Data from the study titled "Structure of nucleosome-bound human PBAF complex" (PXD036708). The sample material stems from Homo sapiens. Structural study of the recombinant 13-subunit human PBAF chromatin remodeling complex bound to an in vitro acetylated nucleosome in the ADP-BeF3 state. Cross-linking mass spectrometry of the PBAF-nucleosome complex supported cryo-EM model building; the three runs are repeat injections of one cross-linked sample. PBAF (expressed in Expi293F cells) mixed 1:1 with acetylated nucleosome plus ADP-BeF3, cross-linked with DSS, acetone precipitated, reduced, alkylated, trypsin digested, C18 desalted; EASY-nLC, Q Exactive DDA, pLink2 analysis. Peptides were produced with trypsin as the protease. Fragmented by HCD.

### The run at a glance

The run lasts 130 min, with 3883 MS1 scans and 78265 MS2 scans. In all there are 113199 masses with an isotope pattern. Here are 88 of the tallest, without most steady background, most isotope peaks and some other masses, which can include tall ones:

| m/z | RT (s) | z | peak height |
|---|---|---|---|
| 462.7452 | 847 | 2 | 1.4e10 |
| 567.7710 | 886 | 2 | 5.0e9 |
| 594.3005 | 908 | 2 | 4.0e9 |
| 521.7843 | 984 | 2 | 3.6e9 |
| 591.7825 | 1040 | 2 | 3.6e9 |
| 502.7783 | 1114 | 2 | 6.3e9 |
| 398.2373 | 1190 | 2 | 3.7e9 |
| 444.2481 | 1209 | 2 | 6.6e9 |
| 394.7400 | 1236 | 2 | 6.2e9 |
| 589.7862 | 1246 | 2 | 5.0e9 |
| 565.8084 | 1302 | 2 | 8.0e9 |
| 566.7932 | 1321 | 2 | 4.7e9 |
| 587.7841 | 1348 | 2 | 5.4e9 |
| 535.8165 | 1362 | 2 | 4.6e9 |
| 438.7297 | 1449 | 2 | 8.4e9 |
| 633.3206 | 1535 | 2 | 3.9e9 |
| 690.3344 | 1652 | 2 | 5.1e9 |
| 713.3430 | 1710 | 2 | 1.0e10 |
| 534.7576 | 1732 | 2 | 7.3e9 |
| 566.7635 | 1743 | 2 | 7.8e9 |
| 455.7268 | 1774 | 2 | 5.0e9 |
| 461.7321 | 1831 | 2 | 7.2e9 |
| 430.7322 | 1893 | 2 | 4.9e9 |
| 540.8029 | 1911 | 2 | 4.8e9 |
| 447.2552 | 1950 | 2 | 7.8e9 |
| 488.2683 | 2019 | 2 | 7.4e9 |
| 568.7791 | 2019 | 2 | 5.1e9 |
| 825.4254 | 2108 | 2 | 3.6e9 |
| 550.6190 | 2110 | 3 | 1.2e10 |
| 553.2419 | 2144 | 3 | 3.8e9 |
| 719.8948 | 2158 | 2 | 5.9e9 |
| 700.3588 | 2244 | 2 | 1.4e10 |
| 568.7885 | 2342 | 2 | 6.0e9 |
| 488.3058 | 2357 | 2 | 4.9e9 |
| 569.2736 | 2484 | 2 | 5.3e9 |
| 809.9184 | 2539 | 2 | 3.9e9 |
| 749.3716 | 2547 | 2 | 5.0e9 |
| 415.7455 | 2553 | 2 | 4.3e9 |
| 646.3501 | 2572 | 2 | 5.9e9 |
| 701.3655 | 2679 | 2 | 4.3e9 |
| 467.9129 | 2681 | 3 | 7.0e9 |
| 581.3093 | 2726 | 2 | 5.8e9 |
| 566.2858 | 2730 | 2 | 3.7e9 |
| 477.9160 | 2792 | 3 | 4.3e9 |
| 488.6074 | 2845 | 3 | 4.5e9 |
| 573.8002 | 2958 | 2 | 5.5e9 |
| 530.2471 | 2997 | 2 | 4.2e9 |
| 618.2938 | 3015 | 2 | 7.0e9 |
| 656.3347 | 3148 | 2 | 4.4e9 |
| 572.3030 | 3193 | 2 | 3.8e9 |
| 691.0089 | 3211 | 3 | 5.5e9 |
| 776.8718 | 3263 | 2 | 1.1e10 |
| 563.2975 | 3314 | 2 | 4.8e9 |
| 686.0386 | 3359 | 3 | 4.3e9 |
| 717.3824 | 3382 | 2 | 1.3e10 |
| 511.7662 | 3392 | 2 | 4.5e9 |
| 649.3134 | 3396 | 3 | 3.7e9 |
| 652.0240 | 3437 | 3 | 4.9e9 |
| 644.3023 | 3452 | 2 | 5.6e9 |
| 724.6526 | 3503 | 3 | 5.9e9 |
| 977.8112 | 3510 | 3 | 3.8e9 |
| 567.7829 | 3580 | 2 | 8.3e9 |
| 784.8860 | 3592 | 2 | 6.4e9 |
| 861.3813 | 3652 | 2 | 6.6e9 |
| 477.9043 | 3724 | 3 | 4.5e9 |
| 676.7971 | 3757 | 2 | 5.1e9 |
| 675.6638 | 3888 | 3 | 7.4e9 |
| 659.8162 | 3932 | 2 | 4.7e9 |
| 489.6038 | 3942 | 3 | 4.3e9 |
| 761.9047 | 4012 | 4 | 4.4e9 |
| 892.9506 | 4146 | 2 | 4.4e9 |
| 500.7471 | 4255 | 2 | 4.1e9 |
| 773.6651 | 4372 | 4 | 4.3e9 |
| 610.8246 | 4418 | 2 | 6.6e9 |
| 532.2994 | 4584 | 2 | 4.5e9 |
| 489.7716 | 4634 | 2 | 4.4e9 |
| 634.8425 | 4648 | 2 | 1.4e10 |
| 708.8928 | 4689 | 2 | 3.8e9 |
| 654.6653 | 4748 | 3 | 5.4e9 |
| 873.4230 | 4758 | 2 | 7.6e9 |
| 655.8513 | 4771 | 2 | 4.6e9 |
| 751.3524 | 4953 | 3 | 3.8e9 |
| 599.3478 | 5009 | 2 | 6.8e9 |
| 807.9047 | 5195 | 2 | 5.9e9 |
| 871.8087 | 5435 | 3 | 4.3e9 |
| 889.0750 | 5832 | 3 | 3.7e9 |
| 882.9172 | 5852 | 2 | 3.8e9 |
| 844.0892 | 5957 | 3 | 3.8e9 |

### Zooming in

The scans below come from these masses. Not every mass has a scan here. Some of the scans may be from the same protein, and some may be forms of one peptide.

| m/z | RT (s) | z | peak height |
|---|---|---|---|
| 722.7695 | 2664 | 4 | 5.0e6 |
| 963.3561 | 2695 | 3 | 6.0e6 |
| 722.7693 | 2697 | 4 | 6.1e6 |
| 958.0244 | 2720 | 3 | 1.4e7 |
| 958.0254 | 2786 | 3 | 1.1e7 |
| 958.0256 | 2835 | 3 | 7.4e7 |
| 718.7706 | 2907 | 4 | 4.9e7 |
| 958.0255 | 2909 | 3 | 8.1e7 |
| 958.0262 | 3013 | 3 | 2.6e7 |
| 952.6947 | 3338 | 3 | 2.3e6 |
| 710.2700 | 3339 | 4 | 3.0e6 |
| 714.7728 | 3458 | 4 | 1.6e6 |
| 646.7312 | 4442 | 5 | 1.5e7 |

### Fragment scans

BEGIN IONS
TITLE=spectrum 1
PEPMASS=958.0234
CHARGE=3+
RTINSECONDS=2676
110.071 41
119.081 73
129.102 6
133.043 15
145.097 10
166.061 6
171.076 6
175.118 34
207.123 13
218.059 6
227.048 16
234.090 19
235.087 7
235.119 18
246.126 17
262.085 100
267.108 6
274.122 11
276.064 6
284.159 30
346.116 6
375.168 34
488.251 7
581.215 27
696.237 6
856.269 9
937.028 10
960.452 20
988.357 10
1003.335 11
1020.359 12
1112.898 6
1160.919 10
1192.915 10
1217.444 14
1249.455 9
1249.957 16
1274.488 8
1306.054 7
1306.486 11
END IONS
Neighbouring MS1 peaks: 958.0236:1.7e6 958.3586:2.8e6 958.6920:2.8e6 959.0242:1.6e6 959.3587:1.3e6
Assignments:
y1 +R 175.118
y4 +MC[Carbamidomethyl]D 581.215
y5 +D 696.237
y6 +C[Carbamidomethyl] 856.269
y7 +F 1003.335
y15++ 1020.359
y17++ +GQ 1112.898
y18++ +C[Carbamidomethyl] 1192.915
y19++ +I 1249.455
b2 +TC[Carbamidomethyl] 262.085
b3 +I 375.168
b4 +I 488.251
y15-CH4SO++ 988.357
y18-CH4SO++ 1160.919
a2 234.090
internal PH-CO 207.123
internal C[Carbamidomethyl]G 218.059
internal PH 235.119
internal C[Carbamidomethyl]I-CO 246.126
internal HE 267.108
internal C[Carbamidomethyl]I 274.122
internal C[Carbamidomethyl]D 276.064
internal C[Carbamidomethyl]GQ 346.116
Imm-H 110.071
Imm-C(cam) 133.043
y19++ 13C 1249.957
Sequences that fit:
1. TC[Carbamidomethyl]IIC[Carbamidomethyl]GQPHHEEEMM[Oxidation]FC[Carbamidomethyl]DMC[Carbamidomethyl]DR	45%
2. TC[Carbamidomethyl]IIC[Carbamidomethyl]GQPHHEEEM[Oxidation]MFC[Carbamidomethyl]DMC[Carbamidomethyl]DR	45%
Source protein: PHD finger protein 10 (PHF10, Q8WUB8)

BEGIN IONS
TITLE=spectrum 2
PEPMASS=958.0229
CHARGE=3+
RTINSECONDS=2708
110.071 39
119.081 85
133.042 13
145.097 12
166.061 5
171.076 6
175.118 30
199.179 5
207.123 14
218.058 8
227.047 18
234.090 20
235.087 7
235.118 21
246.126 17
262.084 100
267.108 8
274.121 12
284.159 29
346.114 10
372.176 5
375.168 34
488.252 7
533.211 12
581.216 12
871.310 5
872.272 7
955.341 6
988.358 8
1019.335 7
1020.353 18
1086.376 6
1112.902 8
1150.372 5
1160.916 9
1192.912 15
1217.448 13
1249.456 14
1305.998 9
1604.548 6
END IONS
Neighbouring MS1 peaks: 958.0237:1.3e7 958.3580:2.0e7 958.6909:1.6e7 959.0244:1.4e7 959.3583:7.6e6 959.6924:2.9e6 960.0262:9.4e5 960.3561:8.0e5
Assignments:
y1 +R 175.118
y6 872.272
y7 +F 1019.335
y8 +M 1150.372
y15++ 1020.353
y17++ +GQ 1112.902
y18++ +C[Carbamidomethyl] 1192.912
y19++ +I 1249.456
y20++ +I 1305.998
b2 +TC[Carbamidomethyl] 262.084
b3 +I 375.168
b4 +I 488.252
y4-CH4SO 533.211
y7-CH4SO 955.341
y8-CH4SO 1086.376
y12-CH4SO 1604.548
y15-CH4SO++ 988.358
y18-CH4SO++ 1160.916
y19-CH4SO++ 1217.448
a2 234.090
internal PH-CO 207.123
internal C[Carbamidomethyl]G 218.058
internal PH 235.118
internal C[Carbamidomethyl]I-CO 246.126
internal HE 267.108
internal C[Carbamidomethyl]I 274.121
internal C[Carbamidomethyl]GQ 346.114
internal PHH 372.176
Imm-H 110.071
Imm-C(cam) 133.042
Sequences that fit:
1. TC[Carbamidomethyl]IIC[Carbamidomethyl]GQPHHEEEMMFC[Carbamidomethyl]DM[Oxidation]C[Carbamidomethyl]DR	75%
2. TC[Carbamidomethyl]IIC[Carbamidomethyl]GQPHHEEEMM[Oxidation]FC[Carbamidomethyl]DMC[Carbamidomethyl]DR	15%
Source protein: PHD finger protein 10 (PHF10, Q8WUB8)

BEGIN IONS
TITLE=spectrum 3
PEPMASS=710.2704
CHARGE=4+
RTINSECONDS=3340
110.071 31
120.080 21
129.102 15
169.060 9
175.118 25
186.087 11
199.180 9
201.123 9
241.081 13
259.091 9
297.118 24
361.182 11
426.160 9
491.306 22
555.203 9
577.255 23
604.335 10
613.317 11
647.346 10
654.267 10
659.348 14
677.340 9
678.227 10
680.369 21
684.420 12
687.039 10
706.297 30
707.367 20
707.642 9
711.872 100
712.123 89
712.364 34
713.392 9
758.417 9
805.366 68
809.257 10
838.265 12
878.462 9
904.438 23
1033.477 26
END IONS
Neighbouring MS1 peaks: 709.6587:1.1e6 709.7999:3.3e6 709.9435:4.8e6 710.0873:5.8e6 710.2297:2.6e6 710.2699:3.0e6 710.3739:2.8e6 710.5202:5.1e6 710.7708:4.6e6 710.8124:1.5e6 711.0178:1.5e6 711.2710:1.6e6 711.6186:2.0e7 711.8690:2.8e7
Assignments:
y1 +R 175.118
y5 678.227
y6 +C[Carbamidomethyl] 838.265
y12-NH3++ 809.257
Imm-H 110.071
Imm-F 120.080
Sequences that fit:
1. TC[Carbamidomethyl]IIC[Carbamidomethyl]GQPHHEEEMMFC[Carbamidomethyl]DMC[Carbamidomethyl]D[Dehydrated]R	20%
2. TC[Carbamidomethyl]IIC[Carbamidomethyl]GQPHHEEEMMFC[Carbamidomethyl]D[Dehydrated]MC[Carbamidomethyl]DR	20%
Source protein: PHD finger protein 10 (PHF10, Q8WUB8), if the peptide is right

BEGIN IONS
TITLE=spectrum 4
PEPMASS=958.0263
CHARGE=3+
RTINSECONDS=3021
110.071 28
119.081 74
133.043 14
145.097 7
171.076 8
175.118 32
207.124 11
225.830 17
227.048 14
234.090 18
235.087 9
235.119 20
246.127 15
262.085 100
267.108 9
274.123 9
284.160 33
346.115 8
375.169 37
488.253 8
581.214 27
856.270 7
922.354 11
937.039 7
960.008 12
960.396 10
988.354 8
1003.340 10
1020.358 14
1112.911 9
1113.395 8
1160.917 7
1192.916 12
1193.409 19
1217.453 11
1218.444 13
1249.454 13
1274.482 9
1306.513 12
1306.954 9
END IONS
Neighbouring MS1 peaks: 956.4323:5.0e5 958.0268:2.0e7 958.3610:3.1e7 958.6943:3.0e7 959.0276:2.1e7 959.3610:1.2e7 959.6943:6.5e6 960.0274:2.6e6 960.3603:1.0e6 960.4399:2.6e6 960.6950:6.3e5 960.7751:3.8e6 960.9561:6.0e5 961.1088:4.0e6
Assignments:
y1 +R 175.118
y4 +MC[Carbamidomethyl]D 581.214
y6 +C[Carbamidomethyl]D 856.270
y7 +F 1003.340
y15++ 1020.358
y18++ +C[Carbamidomethyl]GQ 1192.916
y19++ +I 1249.454
b2 +TC[Carbamidomethyl] 262.085
b3 +I 375.169
b4 +I 488.253
y15-CH4SO++ 988.354
y18-CH4SO++ 1160.917
y19-CH4SO++ 1217.453
a2 234.090
internal PH-CO 207.124
internal PH 235.119
internal C[Carbamidomethyl]I-CO 246.127
internal HE 267.108
internal C[Carbamidomethyl]I 274.123
internal C[Carbamidomethyl]GQ 346.115
Imm-H 110.071
Imm-C(cam) 133.043
y18++ 13C 1193.409
Sequences that fit:
1. TC[Carbamidomethyl]IIC[Carbamidomethyl]GQPHHEEEMM[Oxidation]FC[Carbamidomethyl]DMC[Carbamidomethyl]DR	45%
2. TC[Carbamidomethyl]IIC[Carbamidomethyl]GQPHHEEEM[Oxidation]MFC[Carbamidomethyl]DMC[Carbamidomethyl]DR	45%
Source protein: PHD finger protein 10 (PHF10, Q8WUB8)

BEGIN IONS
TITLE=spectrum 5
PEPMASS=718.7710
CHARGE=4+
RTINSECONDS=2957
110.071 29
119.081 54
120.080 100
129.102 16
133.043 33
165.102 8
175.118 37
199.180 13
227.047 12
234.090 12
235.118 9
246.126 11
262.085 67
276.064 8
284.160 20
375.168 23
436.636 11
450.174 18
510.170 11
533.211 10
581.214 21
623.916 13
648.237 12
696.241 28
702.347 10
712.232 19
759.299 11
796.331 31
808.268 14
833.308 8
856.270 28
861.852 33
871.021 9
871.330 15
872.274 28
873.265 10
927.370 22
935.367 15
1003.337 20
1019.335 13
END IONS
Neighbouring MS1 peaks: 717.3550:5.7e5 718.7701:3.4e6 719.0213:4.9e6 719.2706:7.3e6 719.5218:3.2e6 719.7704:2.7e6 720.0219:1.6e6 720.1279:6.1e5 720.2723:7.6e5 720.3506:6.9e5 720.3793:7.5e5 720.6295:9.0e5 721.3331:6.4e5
Assignments:
y1 +R 175.118
y3 +C[Carbamidomethyl]D 450.174
y4 +M 581.214
y5 +D 696.241
y6 +C[Carbamidomethyl] 856.270
y7 +F 1003.337
y19+++ 833.308
b2 +TC[Carbamidomethyl] 262.085
b3 +I 375.168
b13++ 796.331
b14++ +M 861.852
b15++ +M[Oxidation] 935.367
b15+++ 623.916
a2 234.090
internal PH 235.118
internal C[Carbamidomethyl]D 276.064
internal HHEE 533.211
internal PHHEEE 759.299
Imm-H 110.071
Imm-F 120.080
Imm-C(cam) 133.043
Sequences that fit:
1. TC[Carbamidomethyl]IIC[Carbamidomethyl]GQPHHEEEMM[Oxidation]FC[Carbamidomethyl]DMC[Carbamidomethyl]DR	85%
2. TC[Carbamidomethyl]IIC[Carbamidomethyl]GQPHHEEEMMFC[Carbamidomethyl]DM[Oxidation]C[Carbamidomethyl]DR	10%
Source protein: PHD finger protein 10 (PHF10, Q8WUB8)

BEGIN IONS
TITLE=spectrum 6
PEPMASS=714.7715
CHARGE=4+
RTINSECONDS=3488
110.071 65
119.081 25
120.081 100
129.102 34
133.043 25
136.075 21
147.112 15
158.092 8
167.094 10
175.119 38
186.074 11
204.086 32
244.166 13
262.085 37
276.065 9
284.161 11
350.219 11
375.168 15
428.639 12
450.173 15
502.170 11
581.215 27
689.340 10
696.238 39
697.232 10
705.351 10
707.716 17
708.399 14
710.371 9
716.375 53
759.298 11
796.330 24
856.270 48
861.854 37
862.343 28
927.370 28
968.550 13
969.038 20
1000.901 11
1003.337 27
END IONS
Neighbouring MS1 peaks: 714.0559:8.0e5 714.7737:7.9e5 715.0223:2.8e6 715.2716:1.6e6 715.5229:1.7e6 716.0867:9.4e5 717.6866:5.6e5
Compared with scan 5, this peptide measures about 16.00 Da lighter. Shared peaks include scan 5's b13++, b14++, y1, y3, y4, y5, y6 and y7. Shifted by that mass, divided by the ion's charge: scan 5's b15++ to 927.370.
Assignments:
y1 +R 175.119
y3 +C[Carbamidomethyl]D 450.173
y4 +M 581.215
y5 +D 696.238
y6 +C[Carbamidomethyl] 856.270
y6++ 428.639
y7 +F 1003.337
y7++ 502.170
b2 +TC[Carbamidomethyl] 262.085
b3 +I 375.168
b13++ 796.330
b14++ +M 861.854
b15++ +M 927.370
b16++ +F 1000.901
b18+++ +C[Carbamidomethyl]D 759.298
y1-NH3 158.092
internal C[Carbamidomethyl]D 276.065
Imm-H 110.071
Imm-F 120.081
Imm-C(cam) 133.043
Sequences that fit:
1. TC[Carbamidomethyl]IIC[Carbamidomethyl]GQPHHEEEMMFC[Carbamidomethyl]DMC[Carbamidomethyl]DR	90%
Source protein: PHD finger protein 10 (PHF10, Q8WUB8)

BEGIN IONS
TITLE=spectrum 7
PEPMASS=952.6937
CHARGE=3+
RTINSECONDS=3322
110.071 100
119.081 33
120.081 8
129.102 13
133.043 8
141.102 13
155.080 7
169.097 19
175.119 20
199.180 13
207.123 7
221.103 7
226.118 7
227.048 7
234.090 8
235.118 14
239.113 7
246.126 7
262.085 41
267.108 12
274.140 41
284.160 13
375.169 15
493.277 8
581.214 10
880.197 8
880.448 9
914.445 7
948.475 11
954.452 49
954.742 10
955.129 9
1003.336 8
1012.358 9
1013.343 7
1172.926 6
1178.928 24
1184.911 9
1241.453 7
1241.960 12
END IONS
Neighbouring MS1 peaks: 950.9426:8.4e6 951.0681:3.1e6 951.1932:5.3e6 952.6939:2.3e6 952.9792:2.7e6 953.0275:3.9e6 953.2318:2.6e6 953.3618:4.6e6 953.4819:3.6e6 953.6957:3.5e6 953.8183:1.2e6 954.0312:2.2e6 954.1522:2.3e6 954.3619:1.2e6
The same neutral mass as scan 6, at another charge, but 3 min earlier. Recurring here: that scan's b2, b3, y1, y4 and y7.
Assignments:
y1 +R 175.119
y4 +MC[Carbamidomethyl]D 581.214
y7 +FC[Carbamidomethyl]D 1003.336
y15++ 1012.358
y18++ +C[Carbamidomethyl]GQ 1184.911
y19++ +I 1241.453
b2 +TC[Carbamidomethyl] 262.085
b3 +I 375.169
a2 234.090
Imm-H 110.071
Imm-F 120.081
Imm-C(cam) 133.043
y19++ 13C 1241.960
Sequences that fit:
1. TC[Carbamidomethyl]IIC[Carbamidomethyl]GQPHHEEEMMFC[Carbamidomethyl]DMC[Carbamidomethyl]DR	90%
Source protein: PHD finger protein 10 (PHF10, Q8WUB8)

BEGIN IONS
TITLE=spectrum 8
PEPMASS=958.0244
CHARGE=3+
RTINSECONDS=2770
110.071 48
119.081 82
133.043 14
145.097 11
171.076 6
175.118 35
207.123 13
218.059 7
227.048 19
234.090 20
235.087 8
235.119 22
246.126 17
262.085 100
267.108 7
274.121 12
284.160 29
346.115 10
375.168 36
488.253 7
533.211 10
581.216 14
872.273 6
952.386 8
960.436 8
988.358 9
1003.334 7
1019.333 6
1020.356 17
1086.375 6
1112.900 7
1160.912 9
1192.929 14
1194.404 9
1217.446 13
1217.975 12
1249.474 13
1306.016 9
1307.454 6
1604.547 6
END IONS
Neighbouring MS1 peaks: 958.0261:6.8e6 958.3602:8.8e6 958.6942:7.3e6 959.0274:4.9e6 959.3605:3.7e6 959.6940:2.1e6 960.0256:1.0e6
Assignments:
y1 +R 175.118
y4 +MC[Carbamidomethyl]D 581.216
y7 +FC[Carbamidomethyl]D 1003.334
y15++ 1020.356
y17++ +GQ 1112.900
b2 +TC[Carbamidomethyl] 262.085
b3 +I 375.168
b4 +I 488.253
y8-CH4SO 1086.375
y12-CH4SO 1604.547
y15-CH4SO++ 988.358
a2 234.090
internal PH-CO 207.123
internal C[Carbamidomethyl]G 218.059
internal PH 235.119
internal C[Carbamidomethyl]I-CO 246.126
internal HE 267.108
internal C[Carbamidomethyl]I 274.121
internal C[Carbamidomethyl]GQ 346.115
internal HHEE 533.211
Imm-H 110.071
Imm-C(cam) 133.043
Sequences that fit:
1. TC[Carbamidomethyl]IIC[Carbamidomethyl]GQPHHEEEMM[Oxidation]FC[Carbamidomethyl]DMC[Carbamidomethyl]DR	50%
2. TC[Carbamidomethyl]IIC[Carbamidomethyl]GQPHHEEEM[Oxidation]MFC[Carbamidomethyl]DMC[Carbamidomethyl]DR	35%
Source protein: PHD finger protein 10 (PHF10, Q8WUB8)

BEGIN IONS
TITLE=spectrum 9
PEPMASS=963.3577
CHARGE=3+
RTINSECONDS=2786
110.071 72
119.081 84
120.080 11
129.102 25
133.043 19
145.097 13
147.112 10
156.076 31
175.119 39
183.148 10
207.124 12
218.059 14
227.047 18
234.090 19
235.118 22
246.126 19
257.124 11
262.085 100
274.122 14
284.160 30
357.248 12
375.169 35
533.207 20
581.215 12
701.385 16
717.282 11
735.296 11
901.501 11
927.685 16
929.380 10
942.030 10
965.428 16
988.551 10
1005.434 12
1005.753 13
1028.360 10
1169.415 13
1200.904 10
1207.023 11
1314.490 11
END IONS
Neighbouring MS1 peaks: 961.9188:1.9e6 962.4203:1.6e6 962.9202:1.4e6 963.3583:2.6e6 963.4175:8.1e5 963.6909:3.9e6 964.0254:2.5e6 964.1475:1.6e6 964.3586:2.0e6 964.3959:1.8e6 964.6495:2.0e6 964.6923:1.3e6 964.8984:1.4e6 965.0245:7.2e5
Against scan 5, this peptide measures about 16.00 Da heavier. The peaks in common include scan 5's b2, b3, y1 and y4.
Assignments:
y1 +R 175.119
y4 +MC[Carbamidomethyl]D 581.215
y15++ 1028.360
y18++ +C[Carbamidomethyl]GQ 1200.904
b2 +TC[Carbamidomethyl] 262.085
b3 +I 375.169
a2 234.090
precursor-CH4SO+++ 942.030
internal HHEE 533.207
Imm-H 110.071
Imm-F 120.080
Imm-C(cam) 133.043
Sequences that fit:
1. TC[Carbamidomethyl]IIC[Carbamidomethyl]GQPHHEEEM[Oxidation]M[Oxidation]FC[Carbamidomethyl]DMC[Carbamidomethyl]DR	85%
Source protein: PHD finger protein 10 (PHF10, Q8WUB8)

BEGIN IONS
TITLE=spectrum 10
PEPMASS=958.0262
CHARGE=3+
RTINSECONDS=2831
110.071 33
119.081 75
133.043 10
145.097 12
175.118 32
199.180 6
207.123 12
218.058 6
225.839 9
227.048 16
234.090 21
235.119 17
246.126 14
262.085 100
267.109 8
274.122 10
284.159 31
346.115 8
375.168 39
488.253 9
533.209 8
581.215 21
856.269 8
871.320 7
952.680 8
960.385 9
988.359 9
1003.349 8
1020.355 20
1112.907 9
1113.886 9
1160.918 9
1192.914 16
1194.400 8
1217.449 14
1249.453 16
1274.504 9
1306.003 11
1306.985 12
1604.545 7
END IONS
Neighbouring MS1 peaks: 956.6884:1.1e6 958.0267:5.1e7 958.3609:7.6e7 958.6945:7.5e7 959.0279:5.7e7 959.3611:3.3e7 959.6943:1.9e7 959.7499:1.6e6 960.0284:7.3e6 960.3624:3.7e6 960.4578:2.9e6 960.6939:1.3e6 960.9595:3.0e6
Assignments:
y1 +R 175.118
y4 +MC[Carbamidomethyl]D 581.215
y6 +C[Carbamidomethyl]D 856.269
y7 +F 1003.349
y15++ 1020.355
y17++ +GQ 1112.907
y18++ +C[Carbamidomethyl] 1192.914
y19++ +I 1249.453
y20++ +I 1306.003
b2 +TC[Carbamidomethyl] 262.085
b3 +I 375.168
b4 +I 488.253
y12-CH4SO 1604.545
y15-CH4SO++ 988.359
y18-CH4SO++ 1160.918
y19-CH4SO++ 1217.449
a2 234.090
internal PH-CO 207.123
internal C[Carbamidomethyl]G 218.058
internal PH 235.119
internal C[Carbamidomethyl]I-CO 246.126
internal HE 267.109
internal C[Carbamidomethyl]I 274.122
internal C[Carbamidomethyl]GQ 346.115
internal HHEE 533.209
Imm-H 110.071
Imm-C(cam) 133.043
Sequences that fit:
1. TC[Carbamidomethyl]IIC[Carbamidomethyl]GQPHHEEEMM[Oxidation]FC[Carbamidomethyl]DMC[Carbamidomethyl]DR	45%
2. TC[Carbamidomethyl]IIC[Carbamidomethyl]GQPHHEEEM[Oxidation]MFC[Carbamidomethyl]DMC[Carbamidomethyl]DR	45%
Source protein: PHD finger protein 10 (PHF10, Q8WUB8)

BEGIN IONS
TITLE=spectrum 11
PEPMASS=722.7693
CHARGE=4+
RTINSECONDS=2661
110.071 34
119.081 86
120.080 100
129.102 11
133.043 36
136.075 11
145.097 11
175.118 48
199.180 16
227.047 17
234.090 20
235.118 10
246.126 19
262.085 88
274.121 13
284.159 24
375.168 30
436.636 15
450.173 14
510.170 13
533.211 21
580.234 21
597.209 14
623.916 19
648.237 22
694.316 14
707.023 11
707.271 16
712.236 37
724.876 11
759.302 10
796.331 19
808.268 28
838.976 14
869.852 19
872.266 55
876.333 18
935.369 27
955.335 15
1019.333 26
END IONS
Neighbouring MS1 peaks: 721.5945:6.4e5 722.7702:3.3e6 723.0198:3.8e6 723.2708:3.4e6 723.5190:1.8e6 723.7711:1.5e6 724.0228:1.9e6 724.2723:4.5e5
Same neutral mass as scan 9, at another charge, but 2 min earlier. A modification may sit on another residue here, which would move the fragments between the two sites. Shared peaks include scan 9's b2, b3 and y1.
Assignments:
y1 +R 175.118
y3 +C[Carbamidomethyl]D 450.173
y4 +M[Oxidation] 597.209
y5 +D 712.236
y6 +C[Carbamidomethyl] 872.266
y6++ 436.636
y7 +F 1019.333
y7++ 510.170
y20+++ 876.333
b2 +TC[Carbamidomethyl] 262.085
b3 +I 375.168
b13++ 796.331
b14++ +M[Oxidation] 869.852
b14+++ 580.234
b15++ +M 935.369
b15+++ 623.916
y4-CH4SO 533.211
y5-CH4SO 648.237
y6-CH4SO 808.268
y7-CH4SO 955.335
a2 234.090
internal PH 235.118
internal C[Carbamidomethyl]I-CO 246.126
internal C[Carbamidomethyl]I 274.121
internal PHHEEE 759.302
Imm-H 110.071
Imm-F 120.080
Imm-C(cam) 133.043
Sequences that fit:
1. TC[Carbamidomethyl]IIC[Carbamidomethyl]GQPHHEEEM[Oxidation]MFC[Carbamidomethyl]DM[Oxidation]C[Carbamidomethyl]DR	80%
2. TC[Carbamidomethyl]IIC[Carbamidomethyl]GQPHHEEEMM[Oxidation]FC[Carbamidomethyl]DM[Oxidation]C[Carbamidomethyl]DR	10%
Source protein: PHD finger protein 10 (PHF10, Q8WUB8)

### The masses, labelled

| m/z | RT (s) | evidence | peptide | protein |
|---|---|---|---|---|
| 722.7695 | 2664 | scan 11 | TC[Carbamidomethyl]IIC[Carbamidomethyl]GQPHHEEEM[Oxidation]MFC[Carbamidomethyl]DM[Oxidation]C[Carbamidomethyl]DR (site uncertain) | PHF10 |
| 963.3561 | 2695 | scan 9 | TC[Carbamidomethyl]IIC[Carbamidomethyl]GQPHHEEEM[Oxidation]M[Oxidation]FC[Carbamidomethyl]DMC[Carbamidomethyl]DR | PHF10 |
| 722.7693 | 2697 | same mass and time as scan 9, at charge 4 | TC[Carbamidomethyl]IIC[Carbamidomethyl]GQPHHEEEM[Oxidation]M[Oxidation]FC[Carbamidomethyl]DMC[Carbamidomethyl]DR | PHF10 |
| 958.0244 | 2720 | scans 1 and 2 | TC[Carbamidomethyl]IIC[Carbamidomethyl]GQPHHEEEMMFC[Carbamidomethyl]DM[Oxidation]C[Carbamidomethyl]DR (site uncertain) | PHF10 |
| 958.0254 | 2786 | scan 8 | TC[Carbamidomethyl]IIC[Carbamidomethyl]GQPHHEEEMM[Oxidation]FC[Carbamidomethyl]DMC[Carbamidomethyl]DR (site uncertain) | PHF10 |
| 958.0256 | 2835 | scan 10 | TC[Carbamidomethyl]IIC[Carbamidomethyl]GQPHHEEEMM[Oxidation]FC[Carbamidomethyl]DMC[Carbamidomethyl]DR (site uncertain) | PHF10 |
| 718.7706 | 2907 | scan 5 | TC[Carbamidomethyl]IIC[Carbamidomethyl]GQPHHEEEMM[Oxidation]FC[Carbamidomethyl]DMC[Carbamidomethyl]DR (site uncertain) | PHF10 |
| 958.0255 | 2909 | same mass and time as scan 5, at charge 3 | TC[Carbamidomethyl]IIC[Carbamidomethyl]GQPHHEEEMM[Oxidation]FC[Carbamidomethyl]DMC[Carbamidomethyl]DR (site uncertain) | PHF10 |
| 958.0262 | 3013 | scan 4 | TC[Carbamidomethyl]IIC[Carbamidomethyl]GQPHHEEEMM[Oxidation]FC[Carbamidomethyl]DMC[Carbamidomethyl]DR (site uncertain) | PHF10 |
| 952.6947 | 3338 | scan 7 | TC[Carbamidomethyl]IIC[Carbamidomethyl]GQPHHEEEMMFC[Carbamidomethyl]DMC[Carbamidomethyl]DR | PHF10 |
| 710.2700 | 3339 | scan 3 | TC[Carbamidomethyl]IIC[Carbamidomethyl]GQPHHEEEMMFC[Carbamidomethyl]DMC[Carbamidomethyl]D[Dehydrated]R (only a guess) | PHF10, if the peptide is right |
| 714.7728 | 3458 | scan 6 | TC[Carbamidomethyl]IIC[Carbamidomethyl]GQPHHEEEMMFC[Carbamidomethyl]DMC[Carbamidomethyl]DR | PHF10 |
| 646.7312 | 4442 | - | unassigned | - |